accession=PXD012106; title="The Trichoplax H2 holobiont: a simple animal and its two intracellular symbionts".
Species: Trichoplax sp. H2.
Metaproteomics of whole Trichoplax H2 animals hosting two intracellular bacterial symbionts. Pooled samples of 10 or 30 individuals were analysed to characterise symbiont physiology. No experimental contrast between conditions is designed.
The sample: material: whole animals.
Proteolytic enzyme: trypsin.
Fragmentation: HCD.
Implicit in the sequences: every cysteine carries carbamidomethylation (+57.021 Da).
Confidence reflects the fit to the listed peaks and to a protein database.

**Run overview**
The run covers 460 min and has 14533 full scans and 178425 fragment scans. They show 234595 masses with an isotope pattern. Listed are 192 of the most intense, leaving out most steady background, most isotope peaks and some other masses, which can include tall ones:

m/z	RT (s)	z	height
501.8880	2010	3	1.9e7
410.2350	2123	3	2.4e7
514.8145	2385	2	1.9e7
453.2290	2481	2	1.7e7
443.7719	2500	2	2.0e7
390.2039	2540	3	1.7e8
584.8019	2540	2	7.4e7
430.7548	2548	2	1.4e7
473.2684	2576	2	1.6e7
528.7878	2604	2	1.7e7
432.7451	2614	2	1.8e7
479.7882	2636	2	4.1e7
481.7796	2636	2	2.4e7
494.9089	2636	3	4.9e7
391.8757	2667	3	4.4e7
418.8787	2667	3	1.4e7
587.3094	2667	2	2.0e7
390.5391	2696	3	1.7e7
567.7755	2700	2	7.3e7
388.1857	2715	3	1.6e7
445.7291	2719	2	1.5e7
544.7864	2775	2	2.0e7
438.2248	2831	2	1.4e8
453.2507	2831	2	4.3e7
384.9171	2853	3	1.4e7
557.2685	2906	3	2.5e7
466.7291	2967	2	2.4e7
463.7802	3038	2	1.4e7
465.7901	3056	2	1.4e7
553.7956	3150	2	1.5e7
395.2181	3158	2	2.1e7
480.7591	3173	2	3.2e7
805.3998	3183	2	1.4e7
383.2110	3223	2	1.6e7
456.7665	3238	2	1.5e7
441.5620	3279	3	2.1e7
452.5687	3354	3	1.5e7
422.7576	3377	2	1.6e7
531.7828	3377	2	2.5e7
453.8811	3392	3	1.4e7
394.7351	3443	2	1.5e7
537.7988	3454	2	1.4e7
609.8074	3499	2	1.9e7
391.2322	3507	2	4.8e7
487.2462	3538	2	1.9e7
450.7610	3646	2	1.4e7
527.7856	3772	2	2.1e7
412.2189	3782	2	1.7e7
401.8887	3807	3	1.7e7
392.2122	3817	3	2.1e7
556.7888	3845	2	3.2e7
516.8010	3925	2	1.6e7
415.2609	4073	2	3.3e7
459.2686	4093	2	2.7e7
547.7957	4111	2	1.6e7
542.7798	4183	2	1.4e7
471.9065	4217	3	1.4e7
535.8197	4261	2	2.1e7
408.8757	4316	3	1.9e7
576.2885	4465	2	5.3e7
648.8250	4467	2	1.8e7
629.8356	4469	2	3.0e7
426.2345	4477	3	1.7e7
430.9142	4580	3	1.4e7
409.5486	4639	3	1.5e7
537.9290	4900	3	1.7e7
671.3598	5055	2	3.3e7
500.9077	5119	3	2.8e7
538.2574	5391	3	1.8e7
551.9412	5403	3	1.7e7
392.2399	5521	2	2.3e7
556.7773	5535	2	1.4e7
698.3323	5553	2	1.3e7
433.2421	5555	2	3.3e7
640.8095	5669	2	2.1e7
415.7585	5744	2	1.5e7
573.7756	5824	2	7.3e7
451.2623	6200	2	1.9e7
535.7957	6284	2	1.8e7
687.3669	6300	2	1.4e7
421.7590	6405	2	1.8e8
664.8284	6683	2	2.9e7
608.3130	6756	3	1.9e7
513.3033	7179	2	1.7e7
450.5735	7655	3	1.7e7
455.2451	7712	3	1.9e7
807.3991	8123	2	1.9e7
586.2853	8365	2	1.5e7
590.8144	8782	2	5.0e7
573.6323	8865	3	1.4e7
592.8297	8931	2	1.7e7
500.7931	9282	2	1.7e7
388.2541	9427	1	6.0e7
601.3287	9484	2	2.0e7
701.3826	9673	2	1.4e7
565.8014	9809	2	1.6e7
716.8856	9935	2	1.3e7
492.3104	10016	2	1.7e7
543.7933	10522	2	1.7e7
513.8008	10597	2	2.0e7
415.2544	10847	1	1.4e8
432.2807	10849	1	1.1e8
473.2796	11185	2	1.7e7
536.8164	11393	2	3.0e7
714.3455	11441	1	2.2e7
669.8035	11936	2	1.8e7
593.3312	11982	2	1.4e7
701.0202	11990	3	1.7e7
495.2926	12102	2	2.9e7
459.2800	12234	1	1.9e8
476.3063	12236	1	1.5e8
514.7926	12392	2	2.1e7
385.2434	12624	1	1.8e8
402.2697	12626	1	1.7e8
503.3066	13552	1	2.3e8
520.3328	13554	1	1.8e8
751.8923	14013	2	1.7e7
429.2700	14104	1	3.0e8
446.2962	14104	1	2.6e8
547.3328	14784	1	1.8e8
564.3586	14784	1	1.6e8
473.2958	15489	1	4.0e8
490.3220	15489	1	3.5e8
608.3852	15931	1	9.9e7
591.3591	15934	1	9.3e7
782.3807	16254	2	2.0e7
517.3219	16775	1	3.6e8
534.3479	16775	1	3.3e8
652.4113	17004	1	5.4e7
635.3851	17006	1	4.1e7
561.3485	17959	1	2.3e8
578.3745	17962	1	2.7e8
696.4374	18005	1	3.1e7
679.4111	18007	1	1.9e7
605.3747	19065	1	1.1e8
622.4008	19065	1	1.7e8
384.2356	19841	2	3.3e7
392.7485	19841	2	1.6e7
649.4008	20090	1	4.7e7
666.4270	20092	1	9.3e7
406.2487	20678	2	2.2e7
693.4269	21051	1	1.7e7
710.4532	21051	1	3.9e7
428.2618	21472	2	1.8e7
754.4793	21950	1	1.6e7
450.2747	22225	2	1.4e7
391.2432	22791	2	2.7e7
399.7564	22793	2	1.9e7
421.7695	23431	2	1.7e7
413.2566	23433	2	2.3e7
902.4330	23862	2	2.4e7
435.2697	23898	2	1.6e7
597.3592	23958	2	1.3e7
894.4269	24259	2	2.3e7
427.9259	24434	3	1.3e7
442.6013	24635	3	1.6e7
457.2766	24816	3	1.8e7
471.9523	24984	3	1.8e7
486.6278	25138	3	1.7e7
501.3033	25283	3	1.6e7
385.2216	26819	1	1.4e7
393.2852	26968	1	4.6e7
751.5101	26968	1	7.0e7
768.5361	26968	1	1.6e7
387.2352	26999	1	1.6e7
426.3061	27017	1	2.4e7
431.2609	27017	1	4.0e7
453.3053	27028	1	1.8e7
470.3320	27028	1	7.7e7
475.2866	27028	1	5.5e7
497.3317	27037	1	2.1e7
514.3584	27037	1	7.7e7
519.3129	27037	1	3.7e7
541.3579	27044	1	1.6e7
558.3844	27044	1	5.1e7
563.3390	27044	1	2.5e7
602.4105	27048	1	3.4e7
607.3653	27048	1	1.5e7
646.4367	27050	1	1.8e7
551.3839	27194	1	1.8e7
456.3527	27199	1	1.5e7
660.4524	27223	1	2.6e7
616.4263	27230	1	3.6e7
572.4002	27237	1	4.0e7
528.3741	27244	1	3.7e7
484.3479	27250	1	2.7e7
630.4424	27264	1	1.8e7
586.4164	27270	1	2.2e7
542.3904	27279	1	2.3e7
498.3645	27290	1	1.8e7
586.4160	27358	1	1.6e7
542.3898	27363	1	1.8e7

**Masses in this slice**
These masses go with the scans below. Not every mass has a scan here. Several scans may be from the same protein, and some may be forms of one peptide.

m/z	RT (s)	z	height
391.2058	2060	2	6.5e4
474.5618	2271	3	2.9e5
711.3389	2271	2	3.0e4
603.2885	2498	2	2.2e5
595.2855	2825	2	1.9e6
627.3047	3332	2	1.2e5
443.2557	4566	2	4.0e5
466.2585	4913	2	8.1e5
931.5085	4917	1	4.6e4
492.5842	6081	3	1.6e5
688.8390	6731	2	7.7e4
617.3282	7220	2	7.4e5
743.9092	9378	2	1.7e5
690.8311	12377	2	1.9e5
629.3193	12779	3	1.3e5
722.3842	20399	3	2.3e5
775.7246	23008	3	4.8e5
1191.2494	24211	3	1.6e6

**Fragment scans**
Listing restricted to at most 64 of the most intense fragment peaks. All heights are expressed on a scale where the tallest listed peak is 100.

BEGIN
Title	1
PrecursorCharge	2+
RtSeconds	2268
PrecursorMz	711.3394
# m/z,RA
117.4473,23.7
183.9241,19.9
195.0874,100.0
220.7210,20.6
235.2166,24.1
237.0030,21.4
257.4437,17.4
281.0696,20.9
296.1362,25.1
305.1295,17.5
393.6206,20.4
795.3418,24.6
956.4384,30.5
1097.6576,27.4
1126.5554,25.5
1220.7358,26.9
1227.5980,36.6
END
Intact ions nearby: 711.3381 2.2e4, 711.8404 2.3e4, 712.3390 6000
First choice: GHTGIVNSCHPSR
P(correct): 0.90
Source protein: U5 small nuclear ribonucleoprotein 40 kDa protein (TRIADDRAFT_37206, B3RP89, Trichoplax adhaerens)
Ion assignments: b2 at 195.0874, b3 at 296.1362, y8 at 956.4384, y10 at 1126.5554, y11 at 1227.5980

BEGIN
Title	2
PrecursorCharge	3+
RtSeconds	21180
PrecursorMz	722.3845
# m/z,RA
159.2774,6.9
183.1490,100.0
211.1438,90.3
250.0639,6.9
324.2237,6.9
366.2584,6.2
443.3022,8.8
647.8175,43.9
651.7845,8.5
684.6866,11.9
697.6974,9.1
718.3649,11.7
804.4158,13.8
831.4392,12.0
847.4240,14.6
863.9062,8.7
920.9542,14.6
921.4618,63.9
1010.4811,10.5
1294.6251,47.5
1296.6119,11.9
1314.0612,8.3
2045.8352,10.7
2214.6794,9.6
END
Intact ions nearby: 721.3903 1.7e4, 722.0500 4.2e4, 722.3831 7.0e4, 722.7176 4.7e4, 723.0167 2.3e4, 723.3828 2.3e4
First choice: IPIFSAAGLPHNDIAAQICR with an M+1 precursor
P(correct): 0.90
Source protein: Vacuolar proton pump subunit B (TRIADDRAFT_32492, B3SAY3, Trichoplax adhaerens)
Ion assignments: a2 at 183.1490, b2 at 211.1438, b3 at 324.2237, y11 2+ at 647.8175, y6 at 718.3649, y7 at 831.4392, y16 2+ at 847.4240, y17 2+ at 920.9542, y17 2+ M+1 at 921.4618, y11 at 1294.6251

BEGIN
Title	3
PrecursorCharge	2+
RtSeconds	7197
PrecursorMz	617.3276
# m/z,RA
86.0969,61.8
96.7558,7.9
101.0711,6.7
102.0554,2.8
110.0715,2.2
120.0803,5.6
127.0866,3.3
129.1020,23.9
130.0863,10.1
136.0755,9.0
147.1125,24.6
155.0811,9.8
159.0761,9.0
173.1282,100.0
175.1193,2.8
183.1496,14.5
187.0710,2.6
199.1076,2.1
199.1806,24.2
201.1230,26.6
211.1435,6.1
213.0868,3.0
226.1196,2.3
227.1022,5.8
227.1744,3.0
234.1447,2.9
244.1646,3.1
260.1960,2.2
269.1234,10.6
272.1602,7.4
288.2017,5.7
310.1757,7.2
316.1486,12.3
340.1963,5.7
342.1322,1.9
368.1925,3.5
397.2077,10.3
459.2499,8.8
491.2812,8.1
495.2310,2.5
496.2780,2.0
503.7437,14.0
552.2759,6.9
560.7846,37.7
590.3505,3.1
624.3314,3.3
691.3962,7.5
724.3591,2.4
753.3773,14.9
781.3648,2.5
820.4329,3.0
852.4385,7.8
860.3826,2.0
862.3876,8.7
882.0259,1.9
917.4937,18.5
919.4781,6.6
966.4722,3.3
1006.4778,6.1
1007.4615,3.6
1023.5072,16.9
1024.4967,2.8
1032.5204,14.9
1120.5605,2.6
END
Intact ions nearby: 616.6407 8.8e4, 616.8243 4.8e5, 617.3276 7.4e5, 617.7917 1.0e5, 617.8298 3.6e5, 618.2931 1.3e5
First choice: LPGNVEQVSYK
P(correct): 0.99
Source protein: Adenine phosphoribosyltransferase (TRIADDRAFT_23778, B3RVF1, Trichoplax adhaerens)
Ion assignments: imm L/I at 86.0969, imm Q at 101.0711, imm E at 102.0554, int(PG-CO) at 127.0866, y1-H2O at 129.1020, y1-NH3 at 130.0863, imm Y at 136.0755, y1 at 147.1125, int(PG) at 155.0811, a2 at 183.1496, b2 at 211.1435, int(PGN) at 269.1234, y2 at 310.1757, int(PGNV) at 368.1925, y3 at 397.2077, y4 at 496.2780, y9-NH3 2+ at 503.7437, y10-NH3 2+ at 552.2759, y10 2+ at 560.7846, y5 at 624.3314, y6 at 753.3773, y7 at 852.4385, y9-NH3 at 1006.4778, y9 at 1023.5072, y10 at 1120.5605

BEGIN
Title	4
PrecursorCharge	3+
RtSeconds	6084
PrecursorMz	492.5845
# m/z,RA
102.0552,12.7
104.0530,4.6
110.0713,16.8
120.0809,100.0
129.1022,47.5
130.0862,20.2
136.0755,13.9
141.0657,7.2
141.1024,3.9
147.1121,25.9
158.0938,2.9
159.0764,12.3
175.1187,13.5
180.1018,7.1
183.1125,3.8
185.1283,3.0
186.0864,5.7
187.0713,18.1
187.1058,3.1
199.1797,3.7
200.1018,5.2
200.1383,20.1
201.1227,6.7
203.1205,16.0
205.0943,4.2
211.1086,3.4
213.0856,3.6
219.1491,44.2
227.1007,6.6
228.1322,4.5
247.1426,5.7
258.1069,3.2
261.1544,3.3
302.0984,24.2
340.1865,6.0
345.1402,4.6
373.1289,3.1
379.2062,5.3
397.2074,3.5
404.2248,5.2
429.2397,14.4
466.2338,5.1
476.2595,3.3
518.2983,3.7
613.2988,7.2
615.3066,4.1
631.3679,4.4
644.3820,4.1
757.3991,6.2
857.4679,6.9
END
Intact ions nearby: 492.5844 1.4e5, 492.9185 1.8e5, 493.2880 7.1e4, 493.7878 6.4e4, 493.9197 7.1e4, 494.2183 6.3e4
First choice: VFGEDAPEIKENK
P(correct): 0.99
Source protein: PX domain-containing protein (TRIADDRAFT_53558, B3RPI8, Trichoplax adhaerens)
Ion assignments: imm E at 102.0552, imm F at 120.0809, y1-H2O at 129.1022, y1-NH3 at 130.0862, y1 at 147.1121, int(GE-CO) at 159.0764, int(GE) at 187.0713, int(FG) at 205.0943, a2 at 219.1491, int(PE) at 227.1007, b2 at 247.1426, y2 at 261.1544, int(GED) at 302.0984, int(PEI) at 340.1865, y7 2+ at 429.2397, y4 at 518.2983, y11 2+ at 615.3066, y5 at 631.3679, y7 at 857.4679

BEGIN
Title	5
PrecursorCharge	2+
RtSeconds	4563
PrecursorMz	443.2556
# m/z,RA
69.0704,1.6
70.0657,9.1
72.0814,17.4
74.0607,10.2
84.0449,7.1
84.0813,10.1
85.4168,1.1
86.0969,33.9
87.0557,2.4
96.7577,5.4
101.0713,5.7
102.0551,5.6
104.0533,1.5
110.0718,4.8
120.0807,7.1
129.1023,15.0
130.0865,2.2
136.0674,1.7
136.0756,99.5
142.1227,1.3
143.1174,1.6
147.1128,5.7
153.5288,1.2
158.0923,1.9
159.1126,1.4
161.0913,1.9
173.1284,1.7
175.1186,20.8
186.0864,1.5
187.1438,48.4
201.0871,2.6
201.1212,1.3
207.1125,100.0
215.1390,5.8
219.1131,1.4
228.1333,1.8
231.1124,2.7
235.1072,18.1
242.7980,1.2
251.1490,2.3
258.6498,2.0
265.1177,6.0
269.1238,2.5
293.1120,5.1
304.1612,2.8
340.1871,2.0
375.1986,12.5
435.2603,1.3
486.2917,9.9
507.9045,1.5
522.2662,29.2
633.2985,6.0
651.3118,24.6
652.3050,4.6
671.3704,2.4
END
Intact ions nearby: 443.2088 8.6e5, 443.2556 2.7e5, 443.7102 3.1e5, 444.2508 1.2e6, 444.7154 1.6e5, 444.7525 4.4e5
First choice: TINAPLEK
P(correct): 0.80
Competing matches: other 0.20
Source protein: Galactose mutarotase N-terminal barrel domain-containing protein (TRIADDRAFT_21692, B3RN27, Trichoplax adhaerens), if the peptide is right
Ion assignments: imm P at 70.0657, a1 at 74.0607, imm E-H2O at 84.0449, imm K-NH3 at 84.0813, imm L/I at 86.0969, imm N at 87.0557, imm E at 102.0551, y1-H2O at 129.1023, y1-NH3 at 130.0865, y1 at 147.1128, a2 at 187.1438, b2 at 215.1390, int(PLE) at 340.1871, y4 at 486.2917, y6 at 671.3704

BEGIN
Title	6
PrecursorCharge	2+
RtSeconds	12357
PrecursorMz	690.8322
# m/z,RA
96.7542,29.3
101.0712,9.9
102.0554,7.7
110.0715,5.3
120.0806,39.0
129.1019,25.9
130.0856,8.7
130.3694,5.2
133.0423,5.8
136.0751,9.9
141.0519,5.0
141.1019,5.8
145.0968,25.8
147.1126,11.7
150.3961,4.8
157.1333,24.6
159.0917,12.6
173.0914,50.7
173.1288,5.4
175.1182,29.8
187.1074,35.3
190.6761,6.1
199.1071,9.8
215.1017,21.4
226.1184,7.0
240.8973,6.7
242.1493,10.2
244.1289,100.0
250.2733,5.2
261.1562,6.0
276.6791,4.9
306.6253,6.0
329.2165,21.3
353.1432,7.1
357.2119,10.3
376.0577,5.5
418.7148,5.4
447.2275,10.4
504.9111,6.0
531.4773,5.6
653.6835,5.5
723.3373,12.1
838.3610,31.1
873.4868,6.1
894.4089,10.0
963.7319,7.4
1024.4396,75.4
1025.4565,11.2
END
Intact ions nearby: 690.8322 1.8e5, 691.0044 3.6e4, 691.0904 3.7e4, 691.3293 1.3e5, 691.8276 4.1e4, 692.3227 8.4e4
First choice: TAAIWDFESGQR
P(correct): 0.99
Source protein: U5 small nuclear ribonucleoprotein 40 kDa protein (TRIADDRAFT_37206, B3RP89, Trichoplax adhaerens)
Ion assignments: imm Q at 101.0712, imm E at 102.0554, imm F at 120.0806, a2 at 145.0968, imm W at 159.0917, b2 at 173.0914, y1 at 175.1182, b3-H2O at 226.1184, b3 at 244.1289, a4 at 329.2165, b4 at 357.2119, y4 at 447.2275, y6 at 723.3373, y7 at 838.3610, y8 at 1024.4396

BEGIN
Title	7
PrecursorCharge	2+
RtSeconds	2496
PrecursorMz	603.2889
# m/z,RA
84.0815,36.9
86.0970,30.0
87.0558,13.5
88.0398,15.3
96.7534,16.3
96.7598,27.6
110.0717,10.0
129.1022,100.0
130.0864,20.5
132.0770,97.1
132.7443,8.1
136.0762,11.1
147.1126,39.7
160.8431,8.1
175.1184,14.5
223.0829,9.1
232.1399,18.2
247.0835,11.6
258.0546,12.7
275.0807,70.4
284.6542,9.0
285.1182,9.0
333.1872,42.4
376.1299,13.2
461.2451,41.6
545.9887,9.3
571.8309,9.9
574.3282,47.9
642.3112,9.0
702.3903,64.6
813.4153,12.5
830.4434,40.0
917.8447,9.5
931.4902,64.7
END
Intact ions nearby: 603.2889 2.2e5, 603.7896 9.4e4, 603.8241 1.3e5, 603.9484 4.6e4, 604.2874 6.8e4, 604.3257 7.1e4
First choice: NCTQQIQTGR
P(correct): 0.99
Source protein: SH3 domain-containing protein (TRIADDRAFT_54315, B3RRP4, Trichoplax adhaerens)
Ion assignments: imm L/I at 86.0970, a1 at 87.0558, y1 at 175.1184, y2 at 232.1399, a2 at 247.0835, b2-NH3 at 258.0546, b2 at 275.0807, y3 at 333.1872, b3 at 376.1299, y4 at 461.2451, y5 at 574.3282, y6 at 702.3903, y7-NH3 at 813.4153, y7 at 830.4434, y8 at 931.4902

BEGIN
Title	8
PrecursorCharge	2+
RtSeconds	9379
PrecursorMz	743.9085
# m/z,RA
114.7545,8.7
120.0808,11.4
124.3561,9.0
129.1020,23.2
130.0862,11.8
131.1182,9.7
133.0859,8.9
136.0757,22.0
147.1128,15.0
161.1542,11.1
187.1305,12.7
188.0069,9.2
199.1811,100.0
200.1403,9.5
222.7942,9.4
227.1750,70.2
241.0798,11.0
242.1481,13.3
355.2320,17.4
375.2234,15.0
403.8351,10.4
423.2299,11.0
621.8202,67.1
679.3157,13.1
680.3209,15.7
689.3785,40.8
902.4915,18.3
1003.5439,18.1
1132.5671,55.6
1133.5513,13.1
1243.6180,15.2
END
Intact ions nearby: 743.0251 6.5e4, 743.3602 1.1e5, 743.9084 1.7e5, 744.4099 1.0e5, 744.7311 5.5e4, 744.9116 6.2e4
First choice: ILQETNVNSIVEK
P(correct): 0.99
Source protein: ribonuclease Z (TRIADDRAFT_53943, B3RMG2, Trichoplax adhaerens)
Ion assignments: y1-H2O at 129.1020, y1-NH3 at 130.0862, y1 at 147.1128, a2 at 199.1811, b2 at 227.1750, int(LQ) at 242.1481, b3 at 355.2320, y3 at 375.2234, y11-H2O 2+ at 621.8202, y6 at 689.3785, y8 at 902.4915, y9 at 1003.5439, y10 at 1132.5671, y11-NH3 at 1243.6180

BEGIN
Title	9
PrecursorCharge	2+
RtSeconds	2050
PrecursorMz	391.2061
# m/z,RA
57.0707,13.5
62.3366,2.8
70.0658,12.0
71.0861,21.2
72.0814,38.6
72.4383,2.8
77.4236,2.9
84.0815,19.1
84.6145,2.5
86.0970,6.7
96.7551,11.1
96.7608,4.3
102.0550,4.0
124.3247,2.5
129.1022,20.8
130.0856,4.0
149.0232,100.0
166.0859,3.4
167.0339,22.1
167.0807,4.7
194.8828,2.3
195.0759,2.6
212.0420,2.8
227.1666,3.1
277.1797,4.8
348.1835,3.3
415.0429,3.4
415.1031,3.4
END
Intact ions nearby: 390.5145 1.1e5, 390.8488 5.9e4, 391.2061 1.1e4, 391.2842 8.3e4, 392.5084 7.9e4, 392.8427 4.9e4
First choice: KSGSTSSK
P(correct): 0.60
Competing matches: other 0.40
Source protein: MAM domain-containing protein (TRIADDRAFT_53232, B3RNN7, Trichoplax adhaerens), if the peptide is right
Ion assignments: imm K-NH3 at 84.0815, y1-H2O at 129.1022, y1-NH3 at 130.0856

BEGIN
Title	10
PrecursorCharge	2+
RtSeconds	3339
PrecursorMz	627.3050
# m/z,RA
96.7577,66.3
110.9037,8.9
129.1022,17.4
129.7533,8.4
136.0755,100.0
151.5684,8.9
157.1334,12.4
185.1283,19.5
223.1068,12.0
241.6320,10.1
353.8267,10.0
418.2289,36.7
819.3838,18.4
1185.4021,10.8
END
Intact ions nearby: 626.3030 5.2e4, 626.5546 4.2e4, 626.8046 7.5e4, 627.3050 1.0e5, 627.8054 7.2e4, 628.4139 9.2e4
First choice: LAYSGDTQPSSK
P(correct): 0.90
Source protein: ribonuclease Z (TRIADDRAFT_53943, B3RMG2, Trichoplax adhaerens)
Ion assignments: y1-H2O at 129.1022, imm Y at 136.0755, a2 at 157.1334, b2 at 185.1283, y4 at 418.2289, y8 at 819.3838

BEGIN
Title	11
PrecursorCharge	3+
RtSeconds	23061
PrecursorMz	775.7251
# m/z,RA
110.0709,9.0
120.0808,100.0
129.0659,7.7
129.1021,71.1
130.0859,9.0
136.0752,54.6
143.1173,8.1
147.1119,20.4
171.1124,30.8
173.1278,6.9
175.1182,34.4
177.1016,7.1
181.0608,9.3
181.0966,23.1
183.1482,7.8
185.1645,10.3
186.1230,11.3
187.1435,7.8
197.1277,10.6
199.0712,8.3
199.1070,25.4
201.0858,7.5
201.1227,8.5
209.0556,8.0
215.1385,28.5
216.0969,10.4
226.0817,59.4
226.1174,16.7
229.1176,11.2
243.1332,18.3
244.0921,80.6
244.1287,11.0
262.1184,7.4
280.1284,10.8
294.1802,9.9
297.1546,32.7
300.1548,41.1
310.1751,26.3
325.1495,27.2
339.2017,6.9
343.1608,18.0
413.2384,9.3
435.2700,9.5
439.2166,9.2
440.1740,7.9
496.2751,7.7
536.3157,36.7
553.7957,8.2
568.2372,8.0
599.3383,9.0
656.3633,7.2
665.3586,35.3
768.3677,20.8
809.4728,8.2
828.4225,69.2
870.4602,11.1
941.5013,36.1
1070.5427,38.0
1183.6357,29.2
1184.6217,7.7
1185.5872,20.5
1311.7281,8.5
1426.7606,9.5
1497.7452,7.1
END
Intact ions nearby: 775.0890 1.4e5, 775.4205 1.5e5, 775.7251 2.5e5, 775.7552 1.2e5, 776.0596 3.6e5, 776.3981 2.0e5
First choice: ENVDQAELDKLEIYETFIR
P(correct): 0.99
Source protein: cystathionine gamma-lyase (TRIADDRAFT_64137, B3S3V3, Trichoplax adhaerens)
Ion assignments: imm F at 120.0808, imm Y at 136.0752, y1 at 175.1182, int(AE) at 201.0858, int(LD-CO) at 201.1227, int(EL-CO) at 215.1385, a2 at 216.0969, b2-H2O at 226.0817, int(LD) at 229.1176, int(EL) at 243.1332, b2 at 244.0921, int(DK) at 244.1287, b3-H2O at 325.1495, b3 at 343.1608, y3 at 435.2700, b4-H2O at 440.1740, y4 at 536.3157, b5-H2O at 568.2372, y10 2+ at 656.3633, y5 at 665.3586, y6 at 828.4225, y14 2+ at 870.4602, y7 at 941.5013, y8 at 1070.5427, y9 at 1183.6357, y10 at 1311.7281, y11 at 1426.7606, b13 at 1497.7452

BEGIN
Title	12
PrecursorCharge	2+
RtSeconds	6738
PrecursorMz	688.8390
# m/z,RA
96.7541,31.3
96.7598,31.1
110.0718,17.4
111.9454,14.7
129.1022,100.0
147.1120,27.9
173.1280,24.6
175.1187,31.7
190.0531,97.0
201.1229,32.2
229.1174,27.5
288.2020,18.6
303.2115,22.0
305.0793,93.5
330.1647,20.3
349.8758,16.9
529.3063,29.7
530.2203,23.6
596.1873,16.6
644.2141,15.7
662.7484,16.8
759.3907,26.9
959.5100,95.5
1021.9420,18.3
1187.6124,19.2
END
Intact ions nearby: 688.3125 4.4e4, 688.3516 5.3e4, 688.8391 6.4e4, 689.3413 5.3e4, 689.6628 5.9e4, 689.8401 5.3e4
First choice: (+42.01)-M(+15.99)DITVTEPEKR
P(correct): 0.99
Source protein: PX domain-containing protein (TRIADDRAFT_53558, B3RPI8, Trichoplax adhaerens)
Ion assignments: int(TV-CO) at 173.1280, y1 at 175.1187, b1 at 190.0531, int(TV) at 201.1229, int(DI) at 229.1174, y2 at 303.2115, b2 at 305.0793, int(DIT) at 330.1647, y4 at 529.3063, y6 at 759.3907, y8 at 959.5100, y10 at 1187.6124

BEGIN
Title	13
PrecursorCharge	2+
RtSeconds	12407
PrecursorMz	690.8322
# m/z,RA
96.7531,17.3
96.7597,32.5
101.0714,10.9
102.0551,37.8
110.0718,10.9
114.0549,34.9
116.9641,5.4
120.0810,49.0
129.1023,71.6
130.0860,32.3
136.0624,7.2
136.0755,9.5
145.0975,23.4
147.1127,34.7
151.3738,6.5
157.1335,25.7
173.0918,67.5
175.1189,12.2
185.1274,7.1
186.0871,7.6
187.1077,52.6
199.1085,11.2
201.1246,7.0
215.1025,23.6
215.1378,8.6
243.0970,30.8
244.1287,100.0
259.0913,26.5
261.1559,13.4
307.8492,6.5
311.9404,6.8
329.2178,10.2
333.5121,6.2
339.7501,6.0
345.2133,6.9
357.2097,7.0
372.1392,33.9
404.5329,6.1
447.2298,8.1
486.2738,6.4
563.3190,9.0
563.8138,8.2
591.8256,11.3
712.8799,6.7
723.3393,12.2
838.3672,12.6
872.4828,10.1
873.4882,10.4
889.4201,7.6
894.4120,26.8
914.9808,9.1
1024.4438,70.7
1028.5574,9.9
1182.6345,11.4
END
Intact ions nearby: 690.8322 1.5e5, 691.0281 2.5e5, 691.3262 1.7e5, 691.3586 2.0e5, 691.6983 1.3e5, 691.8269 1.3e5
The same precursor as scan 6. Recurring here: that scan's b2, b3, b4, y1, y4, y6, y7 and y8.
First choice: TAAIWDFESGQR
P(correct): 0.99
Source protein: U5 small nuclear ribonucleoprotein 40 kDa protein (TRIADDRAFT_37206, B3RP89, Trichoplax adhaerens)
Ion assignments: imm Q at 101.0714, imm E at 102.0551, imm F at 120.0810, a2 at 145.0975, b2 at 173.0918, y1 at 175.1189, b3 at 244.1287, a4 at 329.2178, b4 at 357.2097, y4 at 447.2298, y6 at 723.3393, y7 at 838.3672, y8 at 1024.4438

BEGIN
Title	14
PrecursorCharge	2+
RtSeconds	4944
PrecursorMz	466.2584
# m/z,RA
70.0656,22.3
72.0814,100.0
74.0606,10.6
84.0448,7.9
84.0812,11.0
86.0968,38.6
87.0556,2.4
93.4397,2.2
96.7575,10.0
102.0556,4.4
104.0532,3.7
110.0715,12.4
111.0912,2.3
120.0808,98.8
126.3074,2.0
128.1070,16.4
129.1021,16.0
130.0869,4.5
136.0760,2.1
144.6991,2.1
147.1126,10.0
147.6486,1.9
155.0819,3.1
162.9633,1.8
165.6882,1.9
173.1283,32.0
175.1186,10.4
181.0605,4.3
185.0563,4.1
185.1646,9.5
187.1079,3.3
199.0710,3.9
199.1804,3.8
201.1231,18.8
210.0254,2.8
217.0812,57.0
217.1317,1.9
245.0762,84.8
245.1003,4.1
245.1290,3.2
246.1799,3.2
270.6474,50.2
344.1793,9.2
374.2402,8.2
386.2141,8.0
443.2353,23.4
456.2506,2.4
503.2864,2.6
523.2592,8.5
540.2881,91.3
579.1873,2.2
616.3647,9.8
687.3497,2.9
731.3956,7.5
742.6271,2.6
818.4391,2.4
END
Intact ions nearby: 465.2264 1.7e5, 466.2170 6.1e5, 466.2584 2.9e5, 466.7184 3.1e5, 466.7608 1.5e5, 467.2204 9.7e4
First choice: VTDLEGAVK
P(correct): 0.99
Source protein: cystathionine gamma-lyase (TRIADDRAFT_64137, B3S3V3, Trichoplax adhaerens)
Ion assignments: imm V at 72.0814, imm T at 74.0606, imm E-H2O at 84.0448, imm K-NH3 at 84.0812, imm L/I at 86.0968, imm E at 102.0556, y1-H2O at 129.1021, y1-NH3 at 130.0869, y1 at 147.1126, a2 at 173.1283, b2 at 201.1231, y2 at 246.1799, y4 at 374.2402, y5 at 503.2864, y6 at 616.3647, y7 at 731.3956

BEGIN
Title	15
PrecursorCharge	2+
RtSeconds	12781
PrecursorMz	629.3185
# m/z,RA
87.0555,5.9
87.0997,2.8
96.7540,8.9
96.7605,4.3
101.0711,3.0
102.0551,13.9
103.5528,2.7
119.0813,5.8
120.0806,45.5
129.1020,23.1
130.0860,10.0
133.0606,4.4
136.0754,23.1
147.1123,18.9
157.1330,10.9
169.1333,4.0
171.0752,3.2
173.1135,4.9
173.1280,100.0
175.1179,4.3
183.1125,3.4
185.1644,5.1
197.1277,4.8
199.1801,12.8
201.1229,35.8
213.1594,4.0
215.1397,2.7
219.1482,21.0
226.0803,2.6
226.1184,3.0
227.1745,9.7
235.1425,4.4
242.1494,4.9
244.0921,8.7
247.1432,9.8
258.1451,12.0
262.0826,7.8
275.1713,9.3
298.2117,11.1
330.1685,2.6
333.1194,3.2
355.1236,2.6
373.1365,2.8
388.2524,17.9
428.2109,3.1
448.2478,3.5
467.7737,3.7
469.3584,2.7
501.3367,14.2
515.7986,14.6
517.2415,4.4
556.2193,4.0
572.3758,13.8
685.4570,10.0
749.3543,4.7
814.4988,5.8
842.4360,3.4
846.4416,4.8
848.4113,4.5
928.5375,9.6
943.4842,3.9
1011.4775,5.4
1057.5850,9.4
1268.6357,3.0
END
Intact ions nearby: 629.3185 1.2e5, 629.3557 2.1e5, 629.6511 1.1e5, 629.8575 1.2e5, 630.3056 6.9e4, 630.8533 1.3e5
First choice: FVYVWDTATR
P(correct): 0.60
Competing matches: other 0.40
Source protein: U5 small nuclear ribonucleoprotein 40 kDa protein (TRIADDRAFT_37206, B3RP89, Trichoplax adhaerens), if the peptide is right
Ion assignments: imm F at 120.0806, imm Y at 136.0754, y1 at 175.1179, a2 at 219.1482, b2 at 247.1432, y3-NH3 at 330.1685, y4 at 448.2478, y6 at 749.3543, y7 at 848.4113, y8 at 1011.4775
Likely also present: SLENEIAILQK (2+, m/z 629.36): y1 at 147.1123, b2 at 201.1229, y2 at 275.1713, y3 at 388.2524, y4 at 501.3367, y5 at 572.3758, y6 at 685.4570, y7 at 814.4988, y8 at 928.5375, y9 at 1057.5850

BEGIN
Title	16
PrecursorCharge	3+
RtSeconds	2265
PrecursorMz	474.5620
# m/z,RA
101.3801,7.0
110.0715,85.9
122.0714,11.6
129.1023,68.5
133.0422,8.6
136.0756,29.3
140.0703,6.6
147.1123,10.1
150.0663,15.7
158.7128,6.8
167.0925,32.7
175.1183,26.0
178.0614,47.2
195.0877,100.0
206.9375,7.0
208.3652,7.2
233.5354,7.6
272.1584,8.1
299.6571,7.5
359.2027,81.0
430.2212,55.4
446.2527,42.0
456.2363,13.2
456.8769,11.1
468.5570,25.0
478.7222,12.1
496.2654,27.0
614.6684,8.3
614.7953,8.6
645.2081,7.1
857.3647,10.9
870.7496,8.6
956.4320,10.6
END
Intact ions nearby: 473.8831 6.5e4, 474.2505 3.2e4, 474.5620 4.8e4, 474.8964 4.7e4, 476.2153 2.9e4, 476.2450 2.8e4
First choice: GHTGIVNSCHPSR
P(correct): 0.99
Source protein: U5 small nuclear ribonucleoprotein 40 kDa protein (TRIADDRAFT_37206, B3RP89, Trichoplax adhaerens)
Ion assignments: imm H at 110.0715, imm C(cam) at 133.0422, a2 at 167.0925, y1 at 175.1183, b2 at 195.0877, int(TGI) at 272.1584, y3 at 359.2027, parent-H2O 3+ at 468.5570, y8 2+ at 478.7222, y4 at 496.2654, y7 at 857.3647, y8 at 956.4320

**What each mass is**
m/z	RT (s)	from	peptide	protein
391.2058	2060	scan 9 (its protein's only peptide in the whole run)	KSGSTSSK (uncertain)	MAM domain-containing protein (B3RNN7), if the peptide is right (rests on one peptide)
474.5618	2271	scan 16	GHTGIVNSCHPSR	U5 small nuclear ribonucleoprotein 40 kDa protein (B3RP89)
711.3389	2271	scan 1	GHTGIVNSCHPSR	U5 small nuclear ribonucleoprotein 40 kDa protein (B3RP89)
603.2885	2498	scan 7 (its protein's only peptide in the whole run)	NCTQQIQTGR	SH3 domain-containing protein (B3RRP4) (rests on one peptide)
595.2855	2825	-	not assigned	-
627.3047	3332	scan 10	LAYSGDTQPSSK	ribonuclease Z (B3RMG2)
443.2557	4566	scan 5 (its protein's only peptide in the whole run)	TINAPLEK (uncertain)	Galactose mutarotase N-terminal barrel domain-containing protein (B3RN27), if the peptide is right (rests on one peptide)
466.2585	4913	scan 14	VTDLEGAVK	cystathionine gamma-lyase (B3S3V3)
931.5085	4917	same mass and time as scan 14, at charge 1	VTDLEGAVK	cystathionine gamma-lyase (B3S3V3)
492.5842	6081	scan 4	VFGEDAPEIKENK	PX domain-containing protein (B3RPI8)
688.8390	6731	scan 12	(+42.01)-M(+15.99)DITVTEPEKR	PX domain-containing protein (B3RPI8)
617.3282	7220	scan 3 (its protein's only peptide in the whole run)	LPGNVEQVSYK	Adenine phosphoribosyltransferase (B3RVF1) (rests on one peptide)
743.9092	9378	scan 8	ILQETNVNSIVEK	ribonuclease Z (B3RMG2)
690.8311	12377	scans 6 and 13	TAAIWDFESGQR	U5 small nuclear ribonucleoprotein 40 kDa protein (B3RP89)
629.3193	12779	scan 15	FVYVWDTATR (uncertain)	U5 small nuclear ribonucleoprotein 40 kDa protein (B3RP89), if the peptide is right
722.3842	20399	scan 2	IPIFSAAGLPHNDIAAQICR with an M+1 precursor	Vacuolar proton pump subunit B (B3SAY3)
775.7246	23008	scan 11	ENVDQAELDKLEIYETFIR	cystathionine gamma-lyase (B3S3V3)
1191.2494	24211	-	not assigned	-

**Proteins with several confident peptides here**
- Scans 1, 6, 13 and 16: 2 peptides of U5 small nuclear ribonucleoprotein 40 kDa protein (TRIADDRAFT_37206, B3RP89, Trichoplax adhaerens). These scans cover residues 73-84 and 90-102 of its 299 residues. Scan 15 may belong here too.
- Scans 4 and 12: 2 peptides of PX domain-containing protein (TRIADDRAFT_53558, B3RPI8, Trichoplax adhaerens). These scans cover residues 1-11 and 355-367 of its 457 residues.
- Scans 8 and 10: 2 peptides of ribonuclease Z (TRIADDRAFT_53943, B3RMG2, Trichoplax adhaerens). These scans cover residues 36-48 and 262-273 of its 380 residues.
- Scans 11 and 14: 2 peptides of cystathionine gamma-lyase (TRIADDRAFT_64137, B3S3V3, Trichoplax adhaerens). These scans cover residues 161-169 and 352-370 of its 394 residues.